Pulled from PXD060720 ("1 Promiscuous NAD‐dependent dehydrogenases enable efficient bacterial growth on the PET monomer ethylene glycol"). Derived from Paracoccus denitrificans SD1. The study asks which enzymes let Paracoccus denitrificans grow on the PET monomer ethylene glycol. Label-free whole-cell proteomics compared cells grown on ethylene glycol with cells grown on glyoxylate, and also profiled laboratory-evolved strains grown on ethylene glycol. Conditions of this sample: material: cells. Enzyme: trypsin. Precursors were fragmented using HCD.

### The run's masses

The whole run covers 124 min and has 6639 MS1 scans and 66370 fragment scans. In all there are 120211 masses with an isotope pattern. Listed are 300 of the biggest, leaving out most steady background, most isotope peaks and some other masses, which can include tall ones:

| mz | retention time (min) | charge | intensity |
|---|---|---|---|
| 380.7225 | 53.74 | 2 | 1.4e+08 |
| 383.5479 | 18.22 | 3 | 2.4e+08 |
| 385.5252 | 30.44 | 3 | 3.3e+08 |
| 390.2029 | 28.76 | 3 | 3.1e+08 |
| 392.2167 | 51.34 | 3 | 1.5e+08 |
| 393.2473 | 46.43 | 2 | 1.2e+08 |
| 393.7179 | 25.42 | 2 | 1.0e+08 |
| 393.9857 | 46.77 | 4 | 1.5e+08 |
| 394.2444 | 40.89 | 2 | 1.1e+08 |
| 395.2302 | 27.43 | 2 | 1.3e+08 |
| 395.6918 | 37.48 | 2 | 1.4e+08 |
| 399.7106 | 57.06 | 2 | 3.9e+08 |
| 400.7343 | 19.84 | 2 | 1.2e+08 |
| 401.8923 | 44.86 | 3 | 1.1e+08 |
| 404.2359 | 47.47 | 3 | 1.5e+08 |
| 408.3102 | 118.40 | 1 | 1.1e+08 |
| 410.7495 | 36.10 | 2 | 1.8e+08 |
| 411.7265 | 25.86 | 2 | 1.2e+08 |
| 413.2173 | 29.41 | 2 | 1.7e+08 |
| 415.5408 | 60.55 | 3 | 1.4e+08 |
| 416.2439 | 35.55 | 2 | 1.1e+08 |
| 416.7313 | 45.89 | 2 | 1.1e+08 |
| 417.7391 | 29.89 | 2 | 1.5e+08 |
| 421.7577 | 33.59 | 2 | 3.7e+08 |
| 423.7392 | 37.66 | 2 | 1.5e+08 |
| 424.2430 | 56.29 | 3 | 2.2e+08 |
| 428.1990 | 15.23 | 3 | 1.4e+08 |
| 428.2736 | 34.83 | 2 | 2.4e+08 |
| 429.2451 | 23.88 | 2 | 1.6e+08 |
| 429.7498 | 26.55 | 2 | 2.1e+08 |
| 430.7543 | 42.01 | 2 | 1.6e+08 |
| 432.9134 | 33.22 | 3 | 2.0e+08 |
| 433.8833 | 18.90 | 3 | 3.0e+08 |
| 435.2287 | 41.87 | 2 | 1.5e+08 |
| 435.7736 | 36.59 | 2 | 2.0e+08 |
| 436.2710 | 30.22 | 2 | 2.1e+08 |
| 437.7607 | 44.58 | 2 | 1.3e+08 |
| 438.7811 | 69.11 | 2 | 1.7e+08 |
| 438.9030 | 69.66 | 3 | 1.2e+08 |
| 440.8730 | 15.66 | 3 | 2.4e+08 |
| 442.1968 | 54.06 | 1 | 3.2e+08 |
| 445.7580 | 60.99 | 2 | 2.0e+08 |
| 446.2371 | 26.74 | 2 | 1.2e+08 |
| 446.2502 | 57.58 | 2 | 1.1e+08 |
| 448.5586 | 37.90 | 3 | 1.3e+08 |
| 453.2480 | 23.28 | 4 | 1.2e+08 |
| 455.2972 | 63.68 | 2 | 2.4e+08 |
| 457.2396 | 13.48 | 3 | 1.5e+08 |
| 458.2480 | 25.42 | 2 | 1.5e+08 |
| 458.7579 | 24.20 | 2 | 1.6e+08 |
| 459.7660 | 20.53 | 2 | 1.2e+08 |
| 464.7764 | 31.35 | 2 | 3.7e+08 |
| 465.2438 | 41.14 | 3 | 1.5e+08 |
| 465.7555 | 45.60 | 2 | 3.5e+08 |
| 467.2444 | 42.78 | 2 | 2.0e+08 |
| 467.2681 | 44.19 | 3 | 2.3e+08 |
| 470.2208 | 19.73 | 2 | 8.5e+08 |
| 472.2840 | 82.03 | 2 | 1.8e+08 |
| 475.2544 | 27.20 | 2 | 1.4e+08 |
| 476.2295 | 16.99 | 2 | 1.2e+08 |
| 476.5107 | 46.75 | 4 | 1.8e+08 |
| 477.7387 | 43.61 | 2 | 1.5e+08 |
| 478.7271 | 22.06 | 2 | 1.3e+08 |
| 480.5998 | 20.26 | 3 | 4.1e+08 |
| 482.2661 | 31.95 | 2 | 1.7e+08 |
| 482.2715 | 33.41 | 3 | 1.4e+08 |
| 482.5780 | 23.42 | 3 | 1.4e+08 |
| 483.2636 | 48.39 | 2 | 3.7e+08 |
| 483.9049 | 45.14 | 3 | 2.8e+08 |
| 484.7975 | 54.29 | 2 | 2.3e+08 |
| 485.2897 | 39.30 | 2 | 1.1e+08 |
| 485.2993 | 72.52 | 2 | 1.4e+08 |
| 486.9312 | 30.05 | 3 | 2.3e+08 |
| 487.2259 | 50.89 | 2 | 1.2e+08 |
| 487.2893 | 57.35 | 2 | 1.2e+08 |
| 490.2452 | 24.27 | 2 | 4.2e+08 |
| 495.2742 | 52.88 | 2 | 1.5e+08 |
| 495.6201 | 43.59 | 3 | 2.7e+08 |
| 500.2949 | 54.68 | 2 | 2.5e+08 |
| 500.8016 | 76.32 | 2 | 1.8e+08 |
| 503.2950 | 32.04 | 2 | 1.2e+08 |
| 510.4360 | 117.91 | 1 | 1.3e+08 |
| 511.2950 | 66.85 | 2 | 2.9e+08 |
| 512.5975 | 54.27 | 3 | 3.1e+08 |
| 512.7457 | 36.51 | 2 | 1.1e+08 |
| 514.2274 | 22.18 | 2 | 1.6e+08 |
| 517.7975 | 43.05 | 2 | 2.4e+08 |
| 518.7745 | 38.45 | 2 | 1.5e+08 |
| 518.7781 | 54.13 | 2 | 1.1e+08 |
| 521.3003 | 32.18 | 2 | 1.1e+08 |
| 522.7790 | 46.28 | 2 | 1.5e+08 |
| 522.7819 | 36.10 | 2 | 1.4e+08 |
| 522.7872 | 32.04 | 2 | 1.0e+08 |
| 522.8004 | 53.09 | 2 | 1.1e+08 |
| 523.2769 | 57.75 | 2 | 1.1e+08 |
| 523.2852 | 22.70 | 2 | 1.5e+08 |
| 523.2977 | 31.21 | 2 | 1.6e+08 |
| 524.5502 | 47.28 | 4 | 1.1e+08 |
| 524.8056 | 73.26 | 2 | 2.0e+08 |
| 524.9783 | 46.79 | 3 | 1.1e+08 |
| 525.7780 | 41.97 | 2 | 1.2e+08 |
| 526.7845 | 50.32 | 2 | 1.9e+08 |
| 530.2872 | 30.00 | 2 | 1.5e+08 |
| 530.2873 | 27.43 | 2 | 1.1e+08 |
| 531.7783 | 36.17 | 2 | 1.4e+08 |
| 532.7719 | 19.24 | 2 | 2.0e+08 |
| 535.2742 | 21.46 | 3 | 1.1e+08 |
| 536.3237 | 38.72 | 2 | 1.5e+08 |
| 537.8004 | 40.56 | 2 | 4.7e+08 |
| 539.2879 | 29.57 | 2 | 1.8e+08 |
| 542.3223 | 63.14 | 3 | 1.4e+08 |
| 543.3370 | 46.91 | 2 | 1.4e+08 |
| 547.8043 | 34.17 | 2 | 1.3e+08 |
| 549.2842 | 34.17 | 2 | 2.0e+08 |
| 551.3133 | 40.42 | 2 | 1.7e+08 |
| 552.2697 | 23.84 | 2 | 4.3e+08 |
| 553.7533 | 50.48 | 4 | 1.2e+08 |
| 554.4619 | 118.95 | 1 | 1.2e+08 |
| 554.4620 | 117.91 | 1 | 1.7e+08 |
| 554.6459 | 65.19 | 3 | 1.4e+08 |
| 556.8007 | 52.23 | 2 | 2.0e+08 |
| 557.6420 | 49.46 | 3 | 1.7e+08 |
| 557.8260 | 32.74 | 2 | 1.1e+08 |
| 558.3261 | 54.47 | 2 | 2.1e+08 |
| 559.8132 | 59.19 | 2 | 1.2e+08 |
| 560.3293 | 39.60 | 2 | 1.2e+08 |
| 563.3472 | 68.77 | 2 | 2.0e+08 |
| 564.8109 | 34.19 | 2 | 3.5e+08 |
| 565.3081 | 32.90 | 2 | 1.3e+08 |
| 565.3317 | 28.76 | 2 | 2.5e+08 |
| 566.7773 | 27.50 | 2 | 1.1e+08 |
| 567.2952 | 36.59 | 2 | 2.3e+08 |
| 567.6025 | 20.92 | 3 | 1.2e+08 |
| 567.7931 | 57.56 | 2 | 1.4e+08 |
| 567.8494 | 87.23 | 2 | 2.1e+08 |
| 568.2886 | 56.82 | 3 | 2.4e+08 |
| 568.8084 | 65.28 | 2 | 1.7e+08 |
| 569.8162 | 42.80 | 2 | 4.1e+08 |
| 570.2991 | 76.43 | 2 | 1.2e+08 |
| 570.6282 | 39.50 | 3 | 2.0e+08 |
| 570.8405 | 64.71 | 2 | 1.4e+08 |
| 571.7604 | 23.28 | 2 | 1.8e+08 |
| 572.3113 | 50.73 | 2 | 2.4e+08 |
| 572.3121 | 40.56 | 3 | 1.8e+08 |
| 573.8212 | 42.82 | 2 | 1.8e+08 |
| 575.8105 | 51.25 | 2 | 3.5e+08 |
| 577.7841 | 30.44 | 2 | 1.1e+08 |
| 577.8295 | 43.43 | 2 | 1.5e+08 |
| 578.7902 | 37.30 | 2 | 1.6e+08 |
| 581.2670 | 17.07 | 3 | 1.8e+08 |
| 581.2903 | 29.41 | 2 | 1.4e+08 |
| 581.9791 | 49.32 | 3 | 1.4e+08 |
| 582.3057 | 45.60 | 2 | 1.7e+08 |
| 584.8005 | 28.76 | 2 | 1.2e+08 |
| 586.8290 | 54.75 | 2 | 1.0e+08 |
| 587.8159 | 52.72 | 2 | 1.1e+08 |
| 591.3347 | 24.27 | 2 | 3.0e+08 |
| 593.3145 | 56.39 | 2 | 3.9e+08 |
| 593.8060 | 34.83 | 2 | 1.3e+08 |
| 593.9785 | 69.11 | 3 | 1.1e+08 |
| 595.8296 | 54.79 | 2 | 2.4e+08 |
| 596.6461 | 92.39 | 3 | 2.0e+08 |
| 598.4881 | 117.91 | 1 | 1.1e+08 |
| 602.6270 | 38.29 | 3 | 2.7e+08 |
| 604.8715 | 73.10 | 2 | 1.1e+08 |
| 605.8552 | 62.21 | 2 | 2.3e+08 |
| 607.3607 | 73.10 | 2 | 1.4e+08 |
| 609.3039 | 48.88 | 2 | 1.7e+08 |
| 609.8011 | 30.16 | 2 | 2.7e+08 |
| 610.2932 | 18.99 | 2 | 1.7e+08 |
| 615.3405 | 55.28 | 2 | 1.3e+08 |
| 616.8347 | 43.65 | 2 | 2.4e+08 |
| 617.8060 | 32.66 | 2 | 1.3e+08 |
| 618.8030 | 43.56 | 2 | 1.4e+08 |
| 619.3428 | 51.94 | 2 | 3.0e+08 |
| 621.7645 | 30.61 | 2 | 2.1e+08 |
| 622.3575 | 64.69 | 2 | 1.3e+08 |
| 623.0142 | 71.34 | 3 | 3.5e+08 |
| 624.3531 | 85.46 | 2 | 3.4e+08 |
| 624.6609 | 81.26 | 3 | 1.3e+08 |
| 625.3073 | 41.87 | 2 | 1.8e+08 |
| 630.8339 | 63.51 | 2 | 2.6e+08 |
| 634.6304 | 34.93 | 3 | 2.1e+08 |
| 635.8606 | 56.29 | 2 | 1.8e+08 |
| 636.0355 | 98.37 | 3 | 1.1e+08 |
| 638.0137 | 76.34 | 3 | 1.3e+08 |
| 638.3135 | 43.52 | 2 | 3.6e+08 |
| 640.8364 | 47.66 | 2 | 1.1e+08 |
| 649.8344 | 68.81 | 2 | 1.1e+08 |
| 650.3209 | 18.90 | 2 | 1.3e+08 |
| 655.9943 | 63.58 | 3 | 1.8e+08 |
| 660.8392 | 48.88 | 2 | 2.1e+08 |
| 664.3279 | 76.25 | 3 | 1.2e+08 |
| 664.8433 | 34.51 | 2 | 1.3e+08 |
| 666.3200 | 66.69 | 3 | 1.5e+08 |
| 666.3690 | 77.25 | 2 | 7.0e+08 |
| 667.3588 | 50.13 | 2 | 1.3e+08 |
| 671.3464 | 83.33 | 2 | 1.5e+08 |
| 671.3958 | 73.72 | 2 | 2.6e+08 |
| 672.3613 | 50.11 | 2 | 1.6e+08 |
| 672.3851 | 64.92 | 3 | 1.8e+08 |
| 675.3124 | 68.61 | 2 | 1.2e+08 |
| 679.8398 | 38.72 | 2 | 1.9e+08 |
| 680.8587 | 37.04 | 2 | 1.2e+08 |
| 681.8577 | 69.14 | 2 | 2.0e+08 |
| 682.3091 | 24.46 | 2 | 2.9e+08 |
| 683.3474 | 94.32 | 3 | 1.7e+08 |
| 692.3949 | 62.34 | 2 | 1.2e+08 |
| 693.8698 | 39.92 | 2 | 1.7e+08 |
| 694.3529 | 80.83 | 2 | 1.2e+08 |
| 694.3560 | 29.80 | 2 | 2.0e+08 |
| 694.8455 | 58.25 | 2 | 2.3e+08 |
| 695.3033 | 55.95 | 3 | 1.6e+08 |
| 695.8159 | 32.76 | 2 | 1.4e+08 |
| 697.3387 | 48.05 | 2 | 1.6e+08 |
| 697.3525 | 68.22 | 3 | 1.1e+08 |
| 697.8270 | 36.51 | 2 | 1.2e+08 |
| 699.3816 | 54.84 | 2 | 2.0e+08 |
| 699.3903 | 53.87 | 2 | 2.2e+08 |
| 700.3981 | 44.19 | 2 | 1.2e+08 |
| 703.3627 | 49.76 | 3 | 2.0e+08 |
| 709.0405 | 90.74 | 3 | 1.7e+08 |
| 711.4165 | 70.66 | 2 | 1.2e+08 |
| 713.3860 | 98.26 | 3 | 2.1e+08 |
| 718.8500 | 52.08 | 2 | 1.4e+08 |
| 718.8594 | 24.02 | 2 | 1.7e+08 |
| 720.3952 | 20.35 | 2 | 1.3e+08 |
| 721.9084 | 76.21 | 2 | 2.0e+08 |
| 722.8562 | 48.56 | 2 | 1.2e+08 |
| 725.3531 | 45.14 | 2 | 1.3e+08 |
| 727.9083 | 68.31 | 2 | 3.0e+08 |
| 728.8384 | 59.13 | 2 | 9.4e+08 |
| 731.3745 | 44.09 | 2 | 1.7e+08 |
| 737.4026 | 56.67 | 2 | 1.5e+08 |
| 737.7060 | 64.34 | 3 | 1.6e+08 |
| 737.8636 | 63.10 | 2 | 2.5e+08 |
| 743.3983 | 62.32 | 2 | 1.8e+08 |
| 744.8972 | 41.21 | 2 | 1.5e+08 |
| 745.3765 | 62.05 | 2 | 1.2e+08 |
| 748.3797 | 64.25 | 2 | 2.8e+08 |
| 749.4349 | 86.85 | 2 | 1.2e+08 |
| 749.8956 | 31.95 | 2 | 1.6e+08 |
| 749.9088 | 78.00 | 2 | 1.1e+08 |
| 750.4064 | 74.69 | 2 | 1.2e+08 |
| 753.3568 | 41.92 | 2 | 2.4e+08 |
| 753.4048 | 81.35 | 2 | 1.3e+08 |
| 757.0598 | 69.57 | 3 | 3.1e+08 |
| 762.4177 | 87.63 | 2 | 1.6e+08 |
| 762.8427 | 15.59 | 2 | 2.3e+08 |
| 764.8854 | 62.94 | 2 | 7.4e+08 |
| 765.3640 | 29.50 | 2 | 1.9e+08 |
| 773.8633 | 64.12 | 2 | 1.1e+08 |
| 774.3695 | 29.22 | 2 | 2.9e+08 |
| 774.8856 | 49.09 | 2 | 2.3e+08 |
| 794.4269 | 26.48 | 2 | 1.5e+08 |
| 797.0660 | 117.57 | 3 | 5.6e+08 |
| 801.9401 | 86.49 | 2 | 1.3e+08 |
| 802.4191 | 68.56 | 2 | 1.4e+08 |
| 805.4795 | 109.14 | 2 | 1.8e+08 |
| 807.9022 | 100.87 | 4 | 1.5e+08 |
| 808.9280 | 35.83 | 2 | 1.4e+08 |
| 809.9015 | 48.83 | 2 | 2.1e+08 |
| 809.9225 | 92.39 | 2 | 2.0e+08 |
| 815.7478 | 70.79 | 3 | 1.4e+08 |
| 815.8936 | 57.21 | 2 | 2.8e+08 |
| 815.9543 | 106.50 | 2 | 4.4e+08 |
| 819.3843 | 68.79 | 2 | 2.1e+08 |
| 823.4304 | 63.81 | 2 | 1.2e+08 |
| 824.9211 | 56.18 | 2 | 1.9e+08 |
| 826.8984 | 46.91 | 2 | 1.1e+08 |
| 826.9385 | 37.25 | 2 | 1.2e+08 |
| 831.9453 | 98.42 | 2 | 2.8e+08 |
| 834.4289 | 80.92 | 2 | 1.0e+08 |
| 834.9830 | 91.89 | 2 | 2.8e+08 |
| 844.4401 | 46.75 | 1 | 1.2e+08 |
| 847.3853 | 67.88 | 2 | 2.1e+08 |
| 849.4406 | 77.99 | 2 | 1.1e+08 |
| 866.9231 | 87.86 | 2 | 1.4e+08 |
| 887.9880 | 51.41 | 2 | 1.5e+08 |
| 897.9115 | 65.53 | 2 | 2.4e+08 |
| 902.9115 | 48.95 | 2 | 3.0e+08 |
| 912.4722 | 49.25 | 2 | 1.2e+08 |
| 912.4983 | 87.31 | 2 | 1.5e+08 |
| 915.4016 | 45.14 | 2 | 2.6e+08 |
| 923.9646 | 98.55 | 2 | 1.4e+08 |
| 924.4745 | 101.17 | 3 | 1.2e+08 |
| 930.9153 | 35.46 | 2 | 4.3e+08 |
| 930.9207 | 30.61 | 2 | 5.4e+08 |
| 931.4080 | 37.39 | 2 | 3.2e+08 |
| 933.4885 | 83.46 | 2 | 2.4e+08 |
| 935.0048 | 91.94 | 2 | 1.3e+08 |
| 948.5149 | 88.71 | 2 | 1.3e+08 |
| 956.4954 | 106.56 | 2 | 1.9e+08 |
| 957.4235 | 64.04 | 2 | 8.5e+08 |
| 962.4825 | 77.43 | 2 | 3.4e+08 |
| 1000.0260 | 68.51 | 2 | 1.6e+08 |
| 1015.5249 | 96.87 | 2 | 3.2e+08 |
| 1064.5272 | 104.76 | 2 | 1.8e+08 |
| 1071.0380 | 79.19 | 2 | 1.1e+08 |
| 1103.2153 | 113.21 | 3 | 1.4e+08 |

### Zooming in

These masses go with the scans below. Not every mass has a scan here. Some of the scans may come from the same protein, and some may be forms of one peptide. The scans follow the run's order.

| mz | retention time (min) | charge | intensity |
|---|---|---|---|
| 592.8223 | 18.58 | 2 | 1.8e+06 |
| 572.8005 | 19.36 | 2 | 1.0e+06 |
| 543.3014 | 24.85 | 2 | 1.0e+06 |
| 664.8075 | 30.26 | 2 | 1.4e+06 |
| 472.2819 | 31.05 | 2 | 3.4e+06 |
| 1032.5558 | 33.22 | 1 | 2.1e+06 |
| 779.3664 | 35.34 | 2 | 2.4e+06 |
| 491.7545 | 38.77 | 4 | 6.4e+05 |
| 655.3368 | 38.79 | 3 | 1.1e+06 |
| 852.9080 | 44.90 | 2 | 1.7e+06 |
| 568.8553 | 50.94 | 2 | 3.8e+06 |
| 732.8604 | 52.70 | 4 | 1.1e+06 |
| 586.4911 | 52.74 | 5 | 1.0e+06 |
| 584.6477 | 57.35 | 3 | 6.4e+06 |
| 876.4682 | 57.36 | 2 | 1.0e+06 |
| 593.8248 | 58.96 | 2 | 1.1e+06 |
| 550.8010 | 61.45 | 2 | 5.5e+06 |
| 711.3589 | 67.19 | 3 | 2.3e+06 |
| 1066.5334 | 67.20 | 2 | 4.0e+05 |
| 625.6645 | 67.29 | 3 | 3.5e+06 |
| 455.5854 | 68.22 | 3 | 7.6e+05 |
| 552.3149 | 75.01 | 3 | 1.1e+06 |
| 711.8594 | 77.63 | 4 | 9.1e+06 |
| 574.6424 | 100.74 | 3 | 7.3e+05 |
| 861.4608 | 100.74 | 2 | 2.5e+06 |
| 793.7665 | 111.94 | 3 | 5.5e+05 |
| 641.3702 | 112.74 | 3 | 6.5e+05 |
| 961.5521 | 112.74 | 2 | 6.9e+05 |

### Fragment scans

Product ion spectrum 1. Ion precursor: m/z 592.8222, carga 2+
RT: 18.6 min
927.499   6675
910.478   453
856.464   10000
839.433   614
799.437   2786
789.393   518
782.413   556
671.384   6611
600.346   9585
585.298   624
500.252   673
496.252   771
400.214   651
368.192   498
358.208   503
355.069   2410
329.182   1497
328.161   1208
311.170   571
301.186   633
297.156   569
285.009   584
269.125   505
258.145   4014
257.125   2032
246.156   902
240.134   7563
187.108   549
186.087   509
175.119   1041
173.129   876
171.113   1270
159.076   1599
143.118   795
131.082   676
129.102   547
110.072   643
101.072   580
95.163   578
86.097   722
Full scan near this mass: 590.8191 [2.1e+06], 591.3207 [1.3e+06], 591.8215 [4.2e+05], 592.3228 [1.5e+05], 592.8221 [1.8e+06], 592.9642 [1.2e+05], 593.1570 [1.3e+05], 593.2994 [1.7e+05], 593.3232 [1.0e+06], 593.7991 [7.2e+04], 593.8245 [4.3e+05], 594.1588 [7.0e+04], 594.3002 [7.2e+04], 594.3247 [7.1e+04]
Fragment ions:
175.119	y1 +R
246.156	y2 +A
600.346	y6
671.384	y7 +A
799.437	y8 +Q
856.464	y9 +G
927.499	y10 +A
159.076	b2 +AS
258.145	b3 +V
329.182	b4 +A
585.298	b7 +GQA
782.413	y8-NH3
839.433	y9-NH3
910.478	y10-NH3
240.134	b3-H2O
311.170	b4-H2O
368.192	b5-H2O
496.252	b6-H2O
131.082	a2
301.186	a4
143.118	internal VA-CO
171.113	internal VA
186.087	internal GQ
187.108	internal SV
257.125	internal AGQ
297.156	internal QAP
328.161	internal AGQA
101.072	imm. Q
Peptide call: ASVAGQAPTGVAR (prob. 0.99)

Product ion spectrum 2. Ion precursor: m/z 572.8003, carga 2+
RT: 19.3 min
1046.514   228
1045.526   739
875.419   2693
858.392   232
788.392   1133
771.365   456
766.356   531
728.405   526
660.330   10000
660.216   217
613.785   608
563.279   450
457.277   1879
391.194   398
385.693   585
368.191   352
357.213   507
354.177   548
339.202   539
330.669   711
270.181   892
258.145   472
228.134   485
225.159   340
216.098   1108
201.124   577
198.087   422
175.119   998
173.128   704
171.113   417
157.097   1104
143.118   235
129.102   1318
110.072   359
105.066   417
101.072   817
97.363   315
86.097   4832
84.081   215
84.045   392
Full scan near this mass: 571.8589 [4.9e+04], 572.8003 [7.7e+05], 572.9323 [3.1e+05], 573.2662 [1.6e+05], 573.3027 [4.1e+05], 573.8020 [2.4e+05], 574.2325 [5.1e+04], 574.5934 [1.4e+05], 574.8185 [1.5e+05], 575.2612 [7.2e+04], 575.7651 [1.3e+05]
Fragment ions:
175.119	y1 +R
391.194	y3 +SE
563.279	y5 +AT
660.330	y6 +P
330.669	y6^2
788.392	y7 +Q
875.419	y8 +S
1045.526	y10 +GL
157.097	b2 +VG
270.181	b3 +L
357.213	b4 +S
771.365	y7-NH3
385.693	y7-H2O^2
858.392	y8-NH3
339.202	b4-H2O
129.102	a2
143.118	internal GL-CO
171.113	internal GL
173.128	internal LS-CO
198.087	internal SQ-H2O
201.124	internal LS
216.098	internal SQ
258.145	internal GLS
84.045	imm. E-H2O
86.097	imm. L/I
101.072	imm. Q
Peptide call: VGLSQPATSER (prob. 0.99)

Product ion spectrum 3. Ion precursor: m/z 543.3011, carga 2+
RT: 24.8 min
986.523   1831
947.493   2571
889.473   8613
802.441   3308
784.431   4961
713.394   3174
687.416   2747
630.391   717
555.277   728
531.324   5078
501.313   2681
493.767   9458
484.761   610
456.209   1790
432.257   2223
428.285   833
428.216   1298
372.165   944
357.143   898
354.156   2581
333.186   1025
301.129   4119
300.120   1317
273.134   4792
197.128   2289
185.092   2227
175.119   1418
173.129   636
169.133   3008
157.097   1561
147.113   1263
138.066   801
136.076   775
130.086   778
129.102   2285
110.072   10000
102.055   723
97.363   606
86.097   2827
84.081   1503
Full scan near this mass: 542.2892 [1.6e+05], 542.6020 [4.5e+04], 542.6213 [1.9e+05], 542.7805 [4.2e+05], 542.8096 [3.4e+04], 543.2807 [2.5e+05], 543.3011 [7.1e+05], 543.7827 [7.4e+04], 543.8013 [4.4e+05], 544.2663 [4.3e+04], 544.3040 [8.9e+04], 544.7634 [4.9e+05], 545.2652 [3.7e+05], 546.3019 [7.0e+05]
Fragment ions:
175.119	y1 +R
333.186	y3 +TG
432.257	y4 +V
531.324	y5 +V
630.391	y6 +V
687.416	y7 +G
802.441	y8 +D
889.473	y9 +S
986.523	y10 +P
493.767	y10^2
197.128	b2 +VP
456.209	b5 +SDG
555.277	b6 +V
784.431	y8-H2O
484.761	y10-H2O^2
169.133	a2
428.216	a5
129.102	internal GV-CO
157.097	internal GV
185.092	internal PS
300.120	internal PSD
357.143	internal PSDG
Peptide call: VPSDGVVVTGR (prob. 0.99)
Probable second peptide in the scan: HYAPDGLVGR/2 at m/z 542.78, with b2 301.129, b3 372.165, y5 501.313, y7 713.394, y9 947.493

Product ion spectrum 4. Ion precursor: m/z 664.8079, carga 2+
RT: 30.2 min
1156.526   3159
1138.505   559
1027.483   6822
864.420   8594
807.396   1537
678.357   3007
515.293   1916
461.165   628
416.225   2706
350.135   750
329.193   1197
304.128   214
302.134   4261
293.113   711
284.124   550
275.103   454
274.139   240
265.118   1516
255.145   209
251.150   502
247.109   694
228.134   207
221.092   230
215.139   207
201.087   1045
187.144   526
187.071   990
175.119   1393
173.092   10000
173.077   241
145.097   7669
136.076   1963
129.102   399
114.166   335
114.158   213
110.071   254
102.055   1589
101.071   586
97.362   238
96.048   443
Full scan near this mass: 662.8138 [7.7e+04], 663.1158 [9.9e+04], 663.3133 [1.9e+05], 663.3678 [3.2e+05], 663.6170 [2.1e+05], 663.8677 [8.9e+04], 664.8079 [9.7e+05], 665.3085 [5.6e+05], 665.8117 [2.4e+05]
Fragment ions: none made
Peptide call: unidentified

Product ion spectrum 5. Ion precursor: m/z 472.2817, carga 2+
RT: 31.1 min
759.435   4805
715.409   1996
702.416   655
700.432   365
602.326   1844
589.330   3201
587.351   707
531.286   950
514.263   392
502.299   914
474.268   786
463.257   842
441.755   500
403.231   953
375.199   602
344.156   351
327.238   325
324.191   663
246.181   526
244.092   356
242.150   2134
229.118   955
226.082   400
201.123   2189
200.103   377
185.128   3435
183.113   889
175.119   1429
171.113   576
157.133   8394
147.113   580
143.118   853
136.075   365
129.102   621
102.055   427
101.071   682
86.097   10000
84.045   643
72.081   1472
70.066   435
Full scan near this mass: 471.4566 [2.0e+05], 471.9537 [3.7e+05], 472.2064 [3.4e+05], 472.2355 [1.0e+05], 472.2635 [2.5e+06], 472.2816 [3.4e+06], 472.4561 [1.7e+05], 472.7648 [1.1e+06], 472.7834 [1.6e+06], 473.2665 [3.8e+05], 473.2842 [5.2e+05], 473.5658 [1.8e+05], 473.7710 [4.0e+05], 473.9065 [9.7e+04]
Fragment ions:
175.119	y1 +R
474.268	y4 +IAD
531.286	y5 +G
602.326	y6 +A
715.409	y7 +I
344.156	y3-NH3
514.263	y5-NH3
242.150	internal IAG
86.097	imm. L/I
Peptide call: ARIAGIADR at M+1 (prob. 0.50)

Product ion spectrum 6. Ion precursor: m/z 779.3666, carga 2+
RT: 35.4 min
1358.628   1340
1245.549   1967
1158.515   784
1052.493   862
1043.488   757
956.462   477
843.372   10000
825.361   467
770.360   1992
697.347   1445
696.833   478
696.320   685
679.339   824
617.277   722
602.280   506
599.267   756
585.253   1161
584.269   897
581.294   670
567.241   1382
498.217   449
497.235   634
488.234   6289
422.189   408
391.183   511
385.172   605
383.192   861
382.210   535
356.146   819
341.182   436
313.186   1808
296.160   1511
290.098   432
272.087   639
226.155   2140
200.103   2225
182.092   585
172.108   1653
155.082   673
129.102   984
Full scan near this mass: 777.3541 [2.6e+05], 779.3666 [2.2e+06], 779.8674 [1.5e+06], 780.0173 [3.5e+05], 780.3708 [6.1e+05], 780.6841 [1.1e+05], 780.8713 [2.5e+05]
Fragment ions:
391.183	y3 +KDE
488.234	y4 +P
617.277	y5 +E
843.372	y7 +PE
422.189	y7^2
956.462	y8 +I
1043.488	y9 +S
1158.515	y10 +D
1245.549	y11 +S
1358.628	y12 +L
200.103	b2 +QA
313.186	b3 +L
602.280	b6 +SDS
599.267	y5-H2O
825.361	y7-H2O
182.092	b2-H2O
296.160	b3-NH3
382.210	b4-H2O
383.192	b4-NH3
497.235	b5-H2O
498.217	b5-NH3
584.269	b6-H2O
585.253	b6-NH3
697.347	b7-H2O
1052.493	b10-H2O
696.833	b13-H2O^2
172.108	a2
770.360	p-H2O^2
226.155	internal PK
272.087	internal SDS-H2O
290.098	internal SDS
341.182	internal PKD
356.146	internal PEE
581.294	internal PEEPK
696.320	internal PEEPKD
Peptide call: QALSDSIPEEPKDE (prob. 0.99)

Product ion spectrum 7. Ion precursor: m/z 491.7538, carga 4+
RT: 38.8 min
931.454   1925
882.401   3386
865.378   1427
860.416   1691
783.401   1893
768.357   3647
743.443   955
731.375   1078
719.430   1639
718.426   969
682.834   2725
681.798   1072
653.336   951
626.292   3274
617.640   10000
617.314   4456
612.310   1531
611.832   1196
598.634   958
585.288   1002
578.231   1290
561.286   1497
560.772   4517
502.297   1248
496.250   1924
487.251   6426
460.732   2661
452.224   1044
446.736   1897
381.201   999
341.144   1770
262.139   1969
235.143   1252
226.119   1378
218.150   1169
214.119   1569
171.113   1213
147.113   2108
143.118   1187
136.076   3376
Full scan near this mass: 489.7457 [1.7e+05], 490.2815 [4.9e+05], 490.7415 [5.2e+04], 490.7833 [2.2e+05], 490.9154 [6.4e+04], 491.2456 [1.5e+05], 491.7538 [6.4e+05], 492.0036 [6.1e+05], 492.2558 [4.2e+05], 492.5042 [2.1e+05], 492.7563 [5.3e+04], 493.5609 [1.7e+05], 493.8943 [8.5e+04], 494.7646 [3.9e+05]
Fragment ions:
147.113	y1 +K
262.139	y2 +D
487.251	y4 +PQ
731.375	y6 +ML
860.416	y7 +E
931.454	y8 +A
585.288	y10^2 +TH
598.634	y15^3
617.640	y16^3 +G
171.113	b2 +LG
617.314	b11^2
682.834	b12^2 +M
143.118	a2
226.119	internal PQ
341.144	internal PQD
Peptide call: LGLRPEETHAEMLPQDK (prob. 0.99)

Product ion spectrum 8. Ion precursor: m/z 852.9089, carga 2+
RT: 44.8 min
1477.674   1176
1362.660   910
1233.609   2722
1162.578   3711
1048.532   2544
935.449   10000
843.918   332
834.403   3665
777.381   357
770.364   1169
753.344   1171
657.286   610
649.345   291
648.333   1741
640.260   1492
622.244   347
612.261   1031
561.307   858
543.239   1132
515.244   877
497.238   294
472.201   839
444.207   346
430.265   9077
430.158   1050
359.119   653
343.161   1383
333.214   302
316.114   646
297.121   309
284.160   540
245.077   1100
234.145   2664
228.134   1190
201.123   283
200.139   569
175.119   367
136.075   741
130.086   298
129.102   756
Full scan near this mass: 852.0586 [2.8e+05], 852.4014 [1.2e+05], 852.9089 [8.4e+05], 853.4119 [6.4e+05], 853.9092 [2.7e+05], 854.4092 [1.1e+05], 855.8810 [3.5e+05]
Fragment ions:
234.145	y2 +SK
333.214	y3 +V
430.265	y4 +P
561.307	y5 +M
648.333	y6 +S
777.381	y7 +E
834.403	y8 +G
935.449	y9 +T
1048.532	y10 +I
1162.578	y11 +N
1233.609	y12 +A
1362.660	y13 +E
1477.674	y14 +D
228.134	b3 +GGI
343.161	b4 +D
472.201	b5 +E
543.239	b6 +A
657.286	b7 +N
770.364	b8 +I
129.102	y1-H2O
130.086	y1-NH3
640.260	b7-NH3
753.344	b8-NH3
200.139	a3
444.207	a5
515.244	a6
245.077	internal DE
284.160	internal PVS
316.114	internal DEA
430.158	internal DEAN
Peptide call: GGIDEANITGESMPVSK (prob. 0.99)

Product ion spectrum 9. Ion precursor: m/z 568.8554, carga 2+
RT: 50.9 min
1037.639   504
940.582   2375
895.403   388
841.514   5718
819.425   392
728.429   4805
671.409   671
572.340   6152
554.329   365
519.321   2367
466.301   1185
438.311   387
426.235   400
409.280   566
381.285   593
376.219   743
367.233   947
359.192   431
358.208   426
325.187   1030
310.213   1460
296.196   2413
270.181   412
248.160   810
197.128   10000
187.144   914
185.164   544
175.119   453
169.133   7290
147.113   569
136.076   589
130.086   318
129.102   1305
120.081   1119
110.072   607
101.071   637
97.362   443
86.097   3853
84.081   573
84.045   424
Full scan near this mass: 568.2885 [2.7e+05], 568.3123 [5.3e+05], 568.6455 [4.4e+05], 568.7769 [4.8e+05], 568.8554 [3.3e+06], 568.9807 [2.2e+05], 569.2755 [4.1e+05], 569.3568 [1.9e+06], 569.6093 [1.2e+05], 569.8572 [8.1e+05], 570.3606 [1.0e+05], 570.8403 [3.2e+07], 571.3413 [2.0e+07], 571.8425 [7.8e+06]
Fragment ions:
147.113	y1 +K
248.160	y2 +T
376.219	y3 +Q
572.340	y5 +PV
671.409	y6 +V
728.429	y7 +G
841.514	y8 +I
940.582	y9 +V
1037.639	y10 +P
519.321	y10^2
197.128	b2 +VP
296.196	b3 +V
409.280	b4 +I
466.301	b5 +G
129.102	y1-H2O
130.086	y1-NH3
358.208	y3-H2O
359.192	y3-NH3
554.329	y5-H2O
169.133	a2
381.285	a4
270.181	internal VIG
310.213	internal PVI
325.187	internal PVQ
367.233	internal PVIG
426.235	internal PVQT
84.045	imm. Q-NH3
84.081	imm. K-NH3
86.097	imm. L/I
101.071	imm. Q
Peptide call: VPVIGVPVQTK (prob. 0.99)

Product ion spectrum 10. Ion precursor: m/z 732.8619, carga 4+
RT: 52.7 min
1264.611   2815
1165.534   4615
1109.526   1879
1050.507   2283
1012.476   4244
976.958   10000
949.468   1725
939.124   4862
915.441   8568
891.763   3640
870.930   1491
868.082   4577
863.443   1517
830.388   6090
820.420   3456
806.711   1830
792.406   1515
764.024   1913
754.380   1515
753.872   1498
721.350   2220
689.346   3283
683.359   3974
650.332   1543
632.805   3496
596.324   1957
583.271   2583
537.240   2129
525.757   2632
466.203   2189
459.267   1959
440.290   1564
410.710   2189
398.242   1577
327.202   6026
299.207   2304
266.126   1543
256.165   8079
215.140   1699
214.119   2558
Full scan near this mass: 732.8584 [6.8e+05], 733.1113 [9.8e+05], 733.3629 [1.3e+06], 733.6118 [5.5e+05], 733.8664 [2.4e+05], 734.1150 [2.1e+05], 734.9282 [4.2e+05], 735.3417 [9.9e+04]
Fragment ions:
459.267	y5
596.324	y6 +H
683.359	y7 +S
820.420	y8 +H
410.710	y8^2
949.468	y9 +E
1050.507	y10 +T
525.757	y10^2
1165.534	y11 +D
583.271	y11^2
1264.611	y12 +V
632.805	y12^2
689.346	y13^2 +I
753.872	y14^2 +E
870.930	y16^2 +AY
976.958	y18^2 +PD
1012.476	y19^2 +A
1109.526	y21^2 +GH
806.711	y23^3 +EA
830.388	y24^3 +A
868.082	y25^3 +L
891.763	y26^3 +A
915.441	y27^3 +A
939.124	y28^3 +A
256.165	b3 +IAA
327.202	b4 +A
440.290	b5 +L
299.207	a4
214.119	internal AAA
266.126	internal AGH
754.380	y14^2+i
Peptide call: IAAALAEAGHAPDAYEIVDTEHSHAAAAR (prob. 0.99)

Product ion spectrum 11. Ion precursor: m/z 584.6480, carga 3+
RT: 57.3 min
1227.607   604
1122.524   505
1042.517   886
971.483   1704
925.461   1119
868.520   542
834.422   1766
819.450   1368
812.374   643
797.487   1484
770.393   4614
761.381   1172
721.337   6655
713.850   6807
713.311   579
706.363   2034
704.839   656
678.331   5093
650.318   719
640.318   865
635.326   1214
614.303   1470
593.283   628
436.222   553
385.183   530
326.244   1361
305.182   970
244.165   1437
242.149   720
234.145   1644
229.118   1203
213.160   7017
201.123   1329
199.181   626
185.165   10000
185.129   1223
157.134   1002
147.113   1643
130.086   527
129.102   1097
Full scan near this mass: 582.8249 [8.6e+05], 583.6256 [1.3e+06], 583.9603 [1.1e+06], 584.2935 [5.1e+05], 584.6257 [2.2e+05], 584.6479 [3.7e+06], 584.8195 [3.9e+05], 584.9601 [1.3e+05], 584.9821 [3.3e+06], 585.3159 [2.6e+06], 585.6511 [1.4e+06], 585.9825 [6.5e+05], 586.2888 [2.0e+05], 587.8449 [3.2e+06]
Fragment ions:
147.113	y1 +K
234.145	y2 +S
305.182	y3 +A
436.222	y4 +M
721.337	y7 +PGM
834.422	y8 +L
971.483	y9 +H
1042.517	y10 +A
1227.607	y13 +GGA
614.303	y13^2
678.331	y15^2 +GA
713.850	y16^2 +A
770.393	y17^2 +I
213.160	b2 +VI
326.244	b3 +I
129.102	y1-H2O
130.086	y1-NH3
704.839	y16-H2O^2
761.381	y17-H2O^2
185.165	a2
157.134	internal IA-CO
185.129	internal IA
242.149	internal IAG
Peptide call: VIIAGAGGAAHLPGMMASK (prob. 0.99)

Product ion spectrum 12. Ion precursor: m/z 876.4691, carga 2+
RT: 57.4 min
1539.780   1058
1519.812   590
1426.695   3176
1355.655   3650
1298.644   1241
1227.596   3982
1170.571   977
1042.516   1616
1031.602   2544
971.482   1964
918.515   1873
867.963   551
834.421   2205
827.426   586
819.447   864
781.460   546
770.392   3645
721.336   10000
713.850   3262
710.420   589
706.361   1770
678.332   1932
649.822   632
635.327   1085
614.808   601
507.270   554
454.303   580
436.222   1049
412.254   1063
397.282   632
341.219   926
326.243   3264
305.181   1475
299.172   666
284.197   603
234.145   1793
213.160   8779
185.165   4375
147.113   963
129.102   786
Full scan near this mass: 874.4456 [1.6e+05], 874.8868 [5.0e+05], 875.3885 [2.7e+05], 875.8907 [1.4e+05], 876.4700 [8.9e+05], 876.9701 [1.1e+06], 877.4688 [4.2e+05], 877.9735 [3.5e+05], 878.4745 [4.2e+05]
Same neutral mass as scan 11, in a different charge state and at about the same time. The peaks in common include that scan's y7, y8, y9, y10, y13, y15^2, y16^2 and y17^2.
Fragment ions:
147.113	y1 +K
234.145	y2 +S
305.181	y3 +A
436.222	y4 +M
721.336	y7 +PGM
834.421	y8 +L
971.482	y9 +H
1042.516	y10 +A
1170.571	y12 +GA
1227.596	y13 +G
1298.644	y14 +A
649.822	y14^2
1355.655	y15 +G
678.332	y15^2
1426.695	y16 +A
713.850	y16^2
1539.780	y17 +I
770.392	y17^2
213.160	b2 +VI
326.243	b3 +I
397.282	b4 +A
454.303	b5 +G
710.420	b9
781.460	b10 +A
918.515	b11 +H
1031.602	b12 +L
129.102	y1-H2O
185.165	a2
867.963	p-NH3^2
Peptide call: VIIAGAGGAAHLPGMMASK (prob. 0.99)

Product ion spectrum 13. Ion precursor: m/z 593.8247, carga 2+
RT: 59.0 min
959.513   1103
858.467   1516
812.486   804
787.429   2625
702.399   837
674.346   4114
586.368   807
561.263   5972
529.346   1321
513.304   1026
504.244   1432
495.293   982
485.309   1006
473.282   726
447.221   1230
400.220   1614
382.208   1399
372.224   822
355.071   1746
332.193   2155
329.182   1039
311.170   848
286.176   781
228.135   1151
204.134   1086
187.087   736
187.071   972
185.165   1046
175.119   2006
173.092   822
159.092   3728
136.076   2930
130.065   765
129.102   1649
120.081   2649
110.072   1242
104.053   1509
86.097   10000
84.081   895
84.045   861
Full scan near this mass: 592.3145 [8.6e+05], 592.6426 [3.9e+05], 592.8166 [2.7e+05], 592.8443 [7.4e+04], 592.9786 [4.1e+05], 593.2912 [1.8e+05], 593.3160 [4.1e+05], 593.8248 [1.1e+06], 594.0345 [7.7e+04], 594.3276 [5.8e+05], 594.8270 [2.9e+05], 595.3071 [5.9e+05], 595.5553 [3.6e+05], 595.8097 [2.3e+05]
Fragment ions:
787.429	y9
858.467	y10 +A
329.182	b3 +KAE
400.220	b4 +A
129.102	y1-H2O
311.170	b3-H2O
382.208	b4-H2O
372.224	a4
84.045	imm. E-H2O
84.081	imm. K-NH3
Peptide call: KAEAGAAAEAVAK (prob. 0.60)

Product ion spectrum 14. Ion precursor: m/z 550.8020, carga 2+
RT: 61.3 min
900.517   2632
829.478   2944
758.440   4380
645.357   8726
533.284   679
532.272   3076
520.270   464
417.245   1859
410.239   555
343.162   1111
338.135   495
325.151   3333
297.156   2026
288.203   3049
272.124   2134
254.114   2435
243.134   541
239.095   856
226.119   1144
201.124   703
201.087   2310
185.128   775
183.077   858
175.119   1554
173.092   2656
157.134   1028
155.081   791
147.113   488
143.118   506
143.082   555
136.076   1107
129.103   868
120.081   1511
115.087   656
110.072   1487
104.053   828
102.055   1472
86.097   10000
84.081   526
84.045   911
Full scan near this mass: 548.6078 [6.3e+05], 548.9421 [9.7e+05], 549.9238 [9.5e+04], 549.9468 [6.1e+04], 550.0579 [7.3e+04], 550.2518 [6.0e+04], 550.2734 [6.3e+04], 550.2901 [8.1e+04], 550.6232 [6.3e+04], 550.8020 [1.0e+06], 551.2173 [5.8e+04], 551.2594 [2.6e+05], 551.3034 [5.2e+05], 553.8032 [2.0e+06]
Fragment ions:
175.119	y1 +R
288.203	y2 +L
417.245	y3 +E
532.272	y4 +D
645.357	y5 +L
758.440	y6 +I
829.478	y7 +A
900.517	y8 +A
201.087	b2 +EA
272.124	b3 +A
343.162	b4 +A
183.077	b2-H2O
254.114	b3-H2O
325.151	b4-H2O
102.055	a1
173.092	a2
115.087	internal AA-CO
143.082	internal AA
157.134	internal AI-CO
185.128	internal AI
243.134	internal EL
84.045	imm. E-H2O
86.097	imm. L/I
Peptide call: EAAAILDELR (prob. 0.99)

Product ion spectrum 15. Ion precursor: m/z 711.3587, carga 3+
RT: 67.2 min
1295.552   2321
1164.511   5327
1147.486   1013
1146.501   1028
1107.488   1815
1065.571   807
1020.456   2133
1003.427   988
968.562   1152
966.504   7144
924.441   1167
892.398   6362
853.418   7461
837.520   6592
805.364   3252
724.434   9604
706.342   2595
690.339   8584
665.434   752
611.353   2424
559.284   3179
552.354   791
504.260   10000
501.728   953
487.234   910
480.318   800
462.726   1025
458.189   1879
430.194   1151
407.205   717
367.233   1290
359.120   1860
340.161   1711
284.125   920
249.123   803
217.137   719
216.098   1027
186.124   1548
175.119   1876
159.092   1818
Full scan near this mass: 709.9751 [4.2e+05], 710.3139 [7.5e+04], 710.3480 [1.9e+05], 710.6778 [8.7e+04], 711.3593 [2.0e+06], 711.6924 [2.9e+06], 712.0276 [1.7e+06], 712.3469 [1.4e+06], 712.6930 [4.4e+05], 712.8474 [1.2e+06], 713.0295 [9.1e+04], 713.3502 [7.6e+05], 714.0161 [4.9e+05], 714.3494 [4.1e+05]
Fragment ions:
175.119	y1 +R
407.205	y3 +TM
504.260	y4 +P
690.339	y5 +W
805.364	y6 +D
892.398	y7 +S
1020.456	y8 +Q
1107.488	y9 +S
1164.511	y10 +G
1295.552	y11 +M
611.353	b7
724.434	b8 +I
837.520	b9 +I
968.562	b10 +M
487.234	y4-NH3
1003.427	y8-NH3
501.728	y8-H2O^2
1146.501	y10-H2O
1147.486	y10-NH3
186.124	internal GK
216.098	internal SQ
367.233	internal PVGI
480.318	internal PVGII
159.092	imm. W
Peptide call: ATGKPVGIIMGSQSDWPTMR (prob. 0.99)

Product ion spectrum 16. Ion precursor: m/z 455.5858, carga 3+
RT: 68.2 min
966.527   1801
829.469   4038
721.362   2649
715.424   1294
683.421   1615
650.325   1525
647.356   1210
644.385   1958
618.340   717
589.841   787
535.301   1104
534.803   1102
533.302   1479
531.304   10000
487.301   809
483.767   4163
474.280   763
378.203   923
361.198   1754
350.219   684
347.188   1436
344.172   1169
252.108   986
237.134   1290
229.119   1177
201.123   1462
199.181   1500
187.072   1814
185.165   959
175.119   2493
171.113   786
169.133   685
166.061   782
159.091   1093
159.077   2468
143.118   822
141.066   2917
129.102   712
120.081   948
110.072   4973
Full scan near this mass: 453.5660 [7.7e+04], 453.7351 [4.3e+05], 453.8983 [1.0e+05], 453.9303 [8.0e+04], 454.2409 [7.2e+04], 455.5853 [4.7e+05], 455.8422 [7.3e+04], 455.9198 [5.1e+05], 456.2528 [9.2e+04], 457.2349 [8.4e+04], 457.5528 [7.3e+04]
Fragment ions:
175.119	y1 +R
361.198	y2 +W
474.280	y3 +L
531.304	y4 +G
644.385	y5 +I
715.424	y6 +A
829.469	y7 +N
966.527	y8 +H
483.767	y8^2
533.302	y9^2 +V
589.841	y10^2 +I
647.356	y11^2 +D
187.072	b2 +AD
650.325	b6
721.362	b7 +A
344.172	y2-NH3
159.077	a2
143.118	internal IG-CO
171.113	internal IG
201.123	internal DI-CO
229.119	internal DI
237.134	internal VH
252.108	internal HN
350.219	internal IVH
110.072	imm. H
159.091	imm. W
Peptide call: ADIVHNAIGLWR (prob. 0.99)

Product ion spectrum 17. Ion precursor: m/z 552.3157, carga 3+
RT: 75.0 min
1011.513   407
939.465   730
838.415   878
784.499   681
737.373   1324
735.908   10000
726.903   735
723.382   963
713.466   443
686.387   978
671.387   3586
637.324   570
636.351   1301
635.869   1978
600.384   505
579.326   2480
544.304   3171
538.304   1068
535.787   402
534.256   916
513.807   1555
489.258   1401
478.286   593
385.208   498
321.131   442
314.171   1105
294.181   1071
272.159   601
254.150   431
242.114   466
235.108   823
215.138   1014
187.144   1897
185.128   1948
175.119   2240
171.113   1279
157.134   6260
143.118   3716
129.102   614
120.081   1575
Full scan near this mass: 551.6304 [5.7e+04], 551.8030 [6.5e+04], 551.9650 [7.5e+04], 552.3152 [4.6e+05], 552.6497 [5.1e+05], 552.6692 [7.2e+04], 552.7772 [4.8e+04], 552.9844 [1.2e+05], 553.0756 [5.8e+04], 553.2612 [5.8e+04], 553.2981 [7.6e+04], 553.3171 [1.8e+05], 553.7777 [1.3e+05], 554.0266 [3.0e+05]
Fragment ions:
175.119	y1 +R
686.387	y6
478.286	y8^2 +LR
513.807	y9^2 +A
579.326	y10^2 +M
635.869	y11^2 +L
671.387	y12^2 +A
735.908	y13^2 +E
185.128	b2 +AI
314.171	b3 +E
385.208	b4 +A
726.903	y13-H2O^2
157.134	a2
Peptide call: AIEALMALRPETALR (prob. 0.99)
Probable second peptide in the scan: GITITSAATTTFWQR/3 at m/z 551.96, with b2 171.113, b3 272.159, y3 489.258, y5 737.373, y6 838.415, y7 939.465

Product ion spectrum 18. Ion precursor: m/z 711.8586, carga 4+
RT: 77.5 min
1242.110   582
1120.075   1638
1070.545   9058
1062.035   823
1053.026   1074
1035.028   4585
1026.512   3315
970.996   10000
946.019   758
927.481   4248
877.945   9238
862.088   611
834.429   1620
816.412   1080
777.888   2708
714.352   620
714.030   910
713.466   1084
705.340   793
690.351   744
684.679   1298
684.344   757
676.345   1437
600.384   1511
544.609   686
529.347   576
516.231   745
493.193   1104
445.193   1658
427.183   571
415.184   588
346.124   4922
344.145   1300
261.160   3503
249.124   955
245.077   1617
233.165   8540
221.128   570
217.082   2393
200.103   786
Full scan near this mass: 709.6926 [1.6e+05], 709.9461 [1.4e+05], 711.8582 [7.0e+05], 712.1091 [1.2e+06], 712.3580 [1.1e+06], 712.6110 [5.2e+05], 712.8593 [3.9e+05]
Fragment ions: none made
Peptide call: no reliable match

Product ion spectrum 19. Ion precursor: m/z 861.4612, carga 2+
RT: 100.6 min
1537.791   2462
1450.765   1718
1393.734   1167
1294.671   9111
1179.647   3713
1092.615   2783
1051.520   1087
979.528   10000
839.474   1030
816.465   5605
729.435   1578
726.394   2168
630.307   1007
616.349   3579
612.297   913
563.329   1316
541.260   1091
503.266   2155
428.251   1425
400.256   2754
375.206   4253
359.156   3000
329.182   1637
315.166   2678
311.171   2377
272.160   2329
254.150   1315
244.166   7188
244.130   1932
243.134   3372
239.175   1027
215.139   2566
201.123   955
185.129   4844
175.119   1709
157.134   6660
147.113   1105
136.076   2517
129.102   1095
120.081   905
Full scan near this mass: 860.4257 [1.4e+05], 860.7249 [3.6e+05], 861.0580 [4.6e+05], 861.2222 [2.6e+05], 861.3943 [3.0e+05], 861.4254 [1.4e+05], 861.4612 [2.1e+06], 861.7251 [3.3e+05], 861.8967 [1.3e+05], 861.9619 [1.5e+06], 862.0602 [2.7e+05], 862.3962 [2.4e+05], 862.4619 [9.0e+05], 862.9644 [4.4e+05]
Fragment ions:
147.113	y1 +K
244.166	y2 +P
375.206	y3 +M
503.266	y4 +Q
616.349	y5 +L
729.435	y6 +I
816.465	y7 +S
979.528	y8 +Y
1092.615	y9 +L
1179.647	y10 +S
1294.671	y11 +D
1393.734	y12 +V
1450.765	y13 +G
1537.791	y14 +S
185.129	b2 +AL
272.160	b3 +S
329.182	b4 +G
428.251	b5 +V
630.307	b7 +DS
129.102	y1-H2O
254.150	b3-H2O
311.171	b4-H2O
612.297	b7-H2O
157.134	a2
400.256	a5
201.123	internal LS
244.130	internal SGV
359.156	internal SGVD
136.076	imm. Y
Peptide call: ALSGVDSLYSILQMPK (prob. 0.99)

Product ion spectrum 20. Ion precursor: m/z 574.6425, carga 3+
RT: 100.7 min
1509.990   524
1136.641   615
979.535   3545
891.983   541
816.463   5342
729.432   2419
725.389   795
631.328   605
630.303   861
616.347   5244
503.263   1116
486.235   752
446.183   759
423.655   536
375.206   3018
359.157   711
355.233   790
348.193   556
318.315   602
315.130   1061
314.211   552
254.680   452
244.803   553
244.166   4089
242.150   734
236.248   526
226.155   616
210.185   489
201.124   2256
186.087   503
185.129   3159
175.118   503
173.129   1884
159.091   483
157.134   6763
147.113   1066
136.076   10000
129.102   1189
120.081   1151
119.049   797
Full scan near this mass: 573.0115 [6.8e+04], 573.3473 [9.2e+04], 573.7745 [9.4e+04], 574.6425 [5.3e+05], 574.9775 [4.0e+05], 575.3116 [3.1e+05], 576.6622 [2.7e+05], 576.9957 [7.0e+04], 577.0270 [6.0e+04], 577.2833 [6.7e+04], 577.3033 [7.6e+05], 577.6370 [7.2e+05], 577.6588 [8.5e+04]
The same neutral mass as scan 19, in a different charge state and at about the same time. The peaks in common include that scan's y1, y2, y3, y4, y5, y6, y7 and y8.
Fragment ions:
147.113	y1 +K
244.166	y2 +P
375.206	y3 +M
503.263	y4 +Q
616.347	y5 +L
729.432	y6 +I
816.463	y7 +S
979.535	y8 +Y
185.129	b2 +AL
630.303	b7
129.102	y1-H2O
226.155	y2-H2O
486.235	y4-NH3
725.389	b8-H2O
157.134	a2
173.129	internal LS-CO
201.124	internal LS
242.150	internal LQ
355.233	internal ILQ
359.157	internal SGVD
136.076	imm. Y
Peptide call: ALSGVDSLYSILQMPK (prob. 0.99)

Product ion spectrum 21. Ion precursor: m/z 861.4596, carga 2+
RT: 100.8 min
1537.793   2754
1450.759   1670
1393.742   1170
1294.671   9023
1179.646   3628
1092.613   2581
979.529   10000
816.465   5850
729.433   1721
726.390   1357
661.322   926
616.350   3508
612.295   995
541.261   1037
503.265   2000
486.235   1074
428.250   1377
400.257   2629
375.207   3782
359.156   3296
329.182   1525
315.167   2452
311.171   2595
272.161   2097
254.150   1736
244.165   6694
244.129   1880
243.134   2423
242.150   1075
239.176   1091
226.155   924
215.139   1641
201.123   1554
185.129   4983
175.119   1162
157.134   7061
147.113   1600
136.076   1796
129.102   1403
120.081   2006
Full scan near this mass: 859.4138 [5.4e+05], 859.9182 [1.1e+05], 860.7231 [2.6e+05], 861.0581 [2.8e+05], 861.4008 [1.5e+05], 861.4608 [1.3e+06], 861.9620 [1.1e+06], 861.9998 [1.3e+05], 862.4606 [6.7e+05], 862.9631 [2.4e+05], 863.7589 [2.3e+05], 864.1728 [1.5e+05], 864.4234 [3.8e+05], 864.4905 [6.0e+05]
The same neutral mass as scan 20, at another charge and at about the same time. Recurring here: that scan's y1, y2, y3, y4, y5, y6, y7 and y8.
Fragment ions:
147.113	y1 +K
244.165	y2 +P
375.207	y3 +M
503.265	y4 +Q
616.350	y5 +L
729.433	y6 +I
816.465	y7 +S
979.529	y8 +Y
1092.613	y9 +L
1179.646	y10 +S
1294.671	y11 +D
1393.742	y12 +V
1450.759	y13 +G
1537.793	y14 +S
185.129	b2 +AL
272.161	b3 +S
329.182	b4 +G
428.250	b5 +V
129.102	y1-H2O
226.155	y2-H2O
486.235	y4-NH3
254.150	b3-H2O
311.171	b4-H2O
612.295	b7-H2O
157.134	a2
400.257	a5
201.123	internal LS
242.150	internal LQ
244.129	internal SGV
359.156	internal SGVD
136.076	imm. Y
Peptide call: ALSGVDSLYSILQMPK (prob. 0.99)

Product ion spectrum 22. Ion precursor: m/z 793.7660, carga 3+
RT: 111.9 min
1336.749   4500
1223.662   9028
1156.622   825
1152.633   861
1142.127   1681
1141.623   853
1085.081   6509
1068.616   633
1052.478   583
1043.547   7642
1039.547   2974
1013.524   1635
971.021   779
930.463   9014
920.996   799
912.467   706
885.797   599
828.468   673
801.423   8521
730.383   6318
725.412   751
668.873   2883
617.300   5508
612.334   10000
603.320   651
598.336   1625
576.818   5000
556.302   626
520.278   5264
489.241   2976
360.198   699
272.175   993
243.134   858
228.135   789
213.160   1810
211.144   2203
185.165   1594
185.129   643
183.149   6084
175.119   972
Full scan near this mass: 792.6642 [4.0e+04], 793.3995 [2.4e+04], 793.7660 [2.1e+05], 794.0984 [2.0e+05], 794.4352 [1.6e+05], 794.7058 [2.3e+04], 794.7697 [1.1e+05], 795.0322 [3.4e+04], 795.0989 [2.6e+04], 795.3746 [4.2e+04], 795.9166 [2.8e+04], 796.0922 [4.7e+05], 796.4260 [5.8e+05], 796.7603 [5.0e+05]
Fragment ions:
175.119	y1 +R
360.198	y3 +NA
489.241	y4 +E
617.300	y5 +Q
730.383	y6 +L
801.423	y7 +A
930.463	y8 +E
1043.547	y9 +L
1156.622	y10 +I
1085.081	y19^2
1141.623	y20^2 +I
211.144	b2 +PI
1039.547	b9
520.278	b9^2
1152.633	b10 +I
576.818	b10^2
1223.662	b11 +A
612.334	b11^2
1336.749	b12 +I
668.873	b12^2
725.412	b13^2 +L
183.149	a2
185.129	internal IA
243.134	internal EL
1142.127	y20^2+i
Peptide call: PISELDRLDIAILEALQENAR (prob. 0.99)

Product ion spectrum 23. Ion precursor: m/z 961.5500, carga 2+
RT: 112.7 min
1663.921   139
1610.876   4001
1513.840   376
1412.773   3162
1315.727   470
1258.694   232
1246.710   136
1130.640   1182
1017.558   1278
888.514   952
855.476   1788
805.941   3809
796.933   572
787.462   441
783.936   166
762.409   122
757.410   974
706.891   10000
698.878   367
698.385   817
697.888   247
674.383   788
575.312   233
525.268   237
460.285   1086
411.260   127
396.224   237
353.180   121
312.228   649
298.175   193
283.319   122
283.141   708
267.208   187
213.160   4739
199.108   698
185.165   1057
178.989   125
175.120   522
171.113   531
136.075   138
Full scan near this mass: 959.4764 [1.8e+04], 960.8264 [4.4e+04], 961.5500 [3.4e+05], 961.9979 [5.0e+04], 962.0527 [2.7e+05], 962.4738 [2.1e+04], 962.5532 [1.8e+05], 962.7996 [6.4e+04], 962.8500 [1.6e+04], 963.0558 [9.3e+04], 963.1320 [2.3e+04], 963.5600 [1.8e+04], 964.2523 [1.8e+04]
Fragment ions:
175.120	y1 +R
460.285	y4 +TIA
575.312	y5 +D
674.383	y6 +V
787.462	y7 +I
888.514	y8 +T
1017.558	y9 +E
1130.640	y10 +L
1258.694	y11 +Q
1315.727	y12 +G
1412.773	y13 +P
706.891	y13^2
757.410	y14^2 +T
1610.876	y15 +P
805.941	y15^2
855.476	y16^2 +V
213.160	b2 +VL
312.228	b3 +V
697.888	y13-H2O^2
796.933	y15-H2O^2
185.165	a2
171.113	internal PT-CO
199.108	internal PT
283.141	internal PGQ
298.175	internal VPT
353.180	internal PTPG
396.224	internal PGQL
411.260	internal LVPT
525.268	internal PGQLE
Peptide call: VLVPTPGQLETIVDTIAR (prob. 0.99)

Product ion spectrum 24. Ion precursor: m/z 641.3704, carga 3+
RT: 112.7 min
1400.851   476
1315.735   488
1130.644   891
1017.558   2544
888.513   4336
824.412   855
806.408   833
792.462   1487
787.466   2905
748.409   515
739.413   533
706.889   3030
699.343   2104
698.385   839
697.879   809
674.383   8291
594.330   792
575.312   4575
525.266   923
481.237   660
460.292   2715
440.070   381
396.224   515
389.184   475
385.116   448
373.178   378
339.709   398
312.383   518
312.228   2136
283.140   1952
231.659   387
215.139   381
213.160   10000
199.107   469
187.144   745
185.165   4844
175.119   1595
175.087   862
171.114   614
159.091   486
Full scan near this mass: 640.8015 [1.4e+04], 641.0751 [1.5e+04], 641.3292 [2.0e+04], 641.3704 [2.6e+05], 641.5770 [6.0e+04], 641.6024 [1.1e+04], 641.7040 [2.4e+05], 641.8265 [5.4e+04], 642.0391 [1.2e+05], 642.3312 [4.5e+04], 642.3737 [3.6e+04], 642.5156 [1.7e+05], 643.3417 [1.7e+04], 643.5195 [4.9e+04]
The same neutral mass as scan 23, in a different charge state and at about the same time. Shared peaks include scan 23's y4, y5, y6, y7, y8, y9, y10 and y13^2.
Fragment ions:
175.119	y1 +R
460.292	y4 +TIA
575.312	y5 +D
674.383	y6 +V
787.466	y7 +I
888.513	y8 +T
1017.558	y9 +E
1130.644	y10 +L
706.889	y13^2 +PGQ
213.160	b2 +VL
312.228	b3 +V
792.462	b8
697.879	y13-H2O^2
748.409	y14-H2O^2
185.165	a2
171.114	internal PT-CO
187.144	internal TI-CO
199.107	internal PT
215.139	internal TI
283.140	internal PGQ
396.224	internal PGQL
481.237	internal PTPGQ
525.266	internal PGQLE
698.385	y13-H2O^2+i
Peptide call: VLVPTPGQLETIVDTIAR (prob. 0.99)

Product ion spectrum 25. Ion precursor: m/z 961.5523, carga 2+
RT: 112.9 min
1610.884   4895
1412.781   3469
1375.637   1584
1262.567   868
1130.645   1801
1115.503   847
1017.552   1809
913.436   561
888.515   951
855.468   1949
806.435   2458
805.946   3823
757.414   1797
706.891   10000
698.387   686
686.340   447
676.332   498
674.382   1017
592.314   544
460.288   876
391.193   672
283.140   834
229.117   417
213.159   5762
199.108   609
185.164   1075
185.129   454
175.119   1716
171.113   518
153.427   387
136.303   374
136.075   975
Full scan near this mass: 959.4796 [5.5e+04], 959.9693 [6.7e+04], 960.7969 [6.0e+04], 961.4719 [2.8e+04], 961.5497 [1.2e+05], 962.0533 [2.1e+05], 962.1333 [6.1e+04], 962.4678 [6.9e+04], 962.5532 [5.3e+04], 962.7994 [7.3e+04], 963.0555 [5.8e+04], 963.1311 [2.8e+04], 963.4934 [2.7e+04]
Same neutral mass as scan 24, in a different charge state and at about the same time. Recurring here: that scan's b2, y1, y4, y6, y8, y9, y10 and y13^2.
Fragment ions:
175.119	y1 +R
460.288	y4 +TIA
674.382	y6 +VD
888.515	y8 +TI
1017.552	y9 +E
1130.645	y10 +L
1412.781	y13 +PGQ
706.891	y13^2
757.414	y14^2 +T
1610.884	y15 +P
805.946	y15^2
855.468	y16^2 +V
213.159	b2 +VL
185.164	a2
171.113	internal PT-CO
185.129	internal IA
199.108	internal PT
283.140	internal PGQ
Peptide call: VLVPTPGQLETIVDTIAR (prob. 0.99)
Probable second peptide in the scan: VM(ox)RPGEPPTVEAASALFDSLFFDSER/3 at m/z 962.13, with y3 391.193, y7 913.436, y9 1115.503, y10 1262.567

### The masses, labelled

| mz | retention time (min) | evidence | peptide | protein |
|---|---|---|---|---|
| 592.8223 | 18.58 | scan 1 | ASVAGQAPTGVAR | Heavy metal translocating P-type ATPase (A1B781) |
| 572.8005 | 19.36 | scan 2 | VGLSQPATSER | Transcriptional regulator, AsnC family (A1B225) |
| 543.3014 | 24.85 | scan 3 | VPSDGVVVTGR | Heavy metal translocating P-type ATPase (A1B781) |
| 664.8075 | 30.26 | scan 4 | unknown | - |
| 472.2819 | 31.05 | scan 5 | ARIAGIADR at M+1 (uncertain) | - |
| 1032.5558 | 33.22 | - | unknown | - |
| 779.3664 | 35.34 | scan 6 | QALSDSIPEEPKDE | purE |
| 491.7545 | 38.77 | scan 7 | LGLRPEETHAEMLPQDK | Heavy metal translocating P-type ATPase (A1B781) |
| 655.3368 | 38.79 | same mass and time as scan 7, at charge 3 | LGLRPEETHAEMLPQDK | Heavy metal translocating P-type ATPase (A1B781) |
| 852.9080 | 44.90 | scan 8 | GGIDEANITGESMPVSK | Heavy metal translocating P-type ATPase (A1B781) |
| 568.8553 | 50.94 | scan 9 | VPVIGVPVQTK | purE |
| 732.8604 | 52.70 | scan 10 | IAAALAEAGHAPDAYEIVDTEHSHAAAAR | Phosphate butyryltransferase (A1B9S9) |
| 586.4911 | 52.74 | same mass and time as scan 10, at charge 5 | IAAALAEAGHAPDAYEIVDTEHSHAAAAR | Phosphate butyryltransferase (A1B9S9) |
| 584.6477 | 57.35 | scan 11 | VIIAGAGGAAHLPGMMASK | purE |
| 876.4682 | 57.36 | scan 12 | VIIAGAGGAAHLPGMMASK | purE |
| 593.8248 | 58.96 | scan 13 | KAEAGAAAEAVAK (uncertain) | Nucleoid protein H-NS (A1B7C8), if the peptide is right |
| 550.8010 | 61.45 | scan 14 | EAAAILDELR | purE |
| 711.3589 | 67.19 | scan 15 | ATGKPVGIIMGSQSDWPTMR | purE |
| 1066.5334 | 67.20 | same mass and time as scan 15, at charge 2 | ATGKPVGIIMGSQSDWPTMR | purE |
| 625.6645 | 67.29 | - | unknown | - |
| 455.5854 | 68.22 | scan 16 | ADIVHNAIGLWR | Phosphate butyryltransferase (A1B9S9) |
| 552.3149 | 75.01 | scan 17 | AIEALMALRPETALR | Heavy metal translocating P-type ATPase (A1B781) |
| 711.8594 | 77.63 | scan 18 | unknown | - |
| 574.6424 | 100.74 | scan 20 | ALSGVDSLYSILQMPK | purE |
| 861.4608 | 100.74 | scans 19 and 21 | ALSGVDSLYSILQMPK | purE |
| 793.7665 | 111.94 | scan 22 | PISELDRLDIAILEALQENAR | Transcriptional regulator, AsnC family (A1B225) |
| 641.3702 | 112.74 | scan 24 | VLVPTPGQLETIVDTIAR | Transcriptional regulator, AsnC family (A1B225) |
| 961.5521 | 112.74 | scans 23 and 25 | VLVPTPGQLETIVDTIAR | Transcriptional regulator, AsnC family (A1B225) |

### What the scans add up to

- Scans 1, 3, 7, 8 and 17: 5 peptides of Heavy metal translocating P-type ATPase (Pden_3297, A1B781). These scans cover residues 114-128, 157-184, 487-503 and 632-644 of its 646 residues.
- Scans 2, 22, 23, 24 and 25: 3 peptides of Transcriptional regulator, AsnC family (Pden_1469, A1B225). These scans cover residues 2-22, 32-42 and 110-127 of its 151 residues.
- Scans 6, 9, 11, 12, 14, 15, 19, 20 and 21: 6 peptides of N5-carboxyaminoimidazole ribonucleotide mutase (purE, A1B450). These scans cover residues 4-33, 64-82, 85-111 and 152-165 of its 165 residues.
- Scans 10 and 16: 2 peptides of Phosphate butyryltransferase (Pden_4209, A1B9S9). These scans cover residues 54-82 and 154-165 of its 308 residues.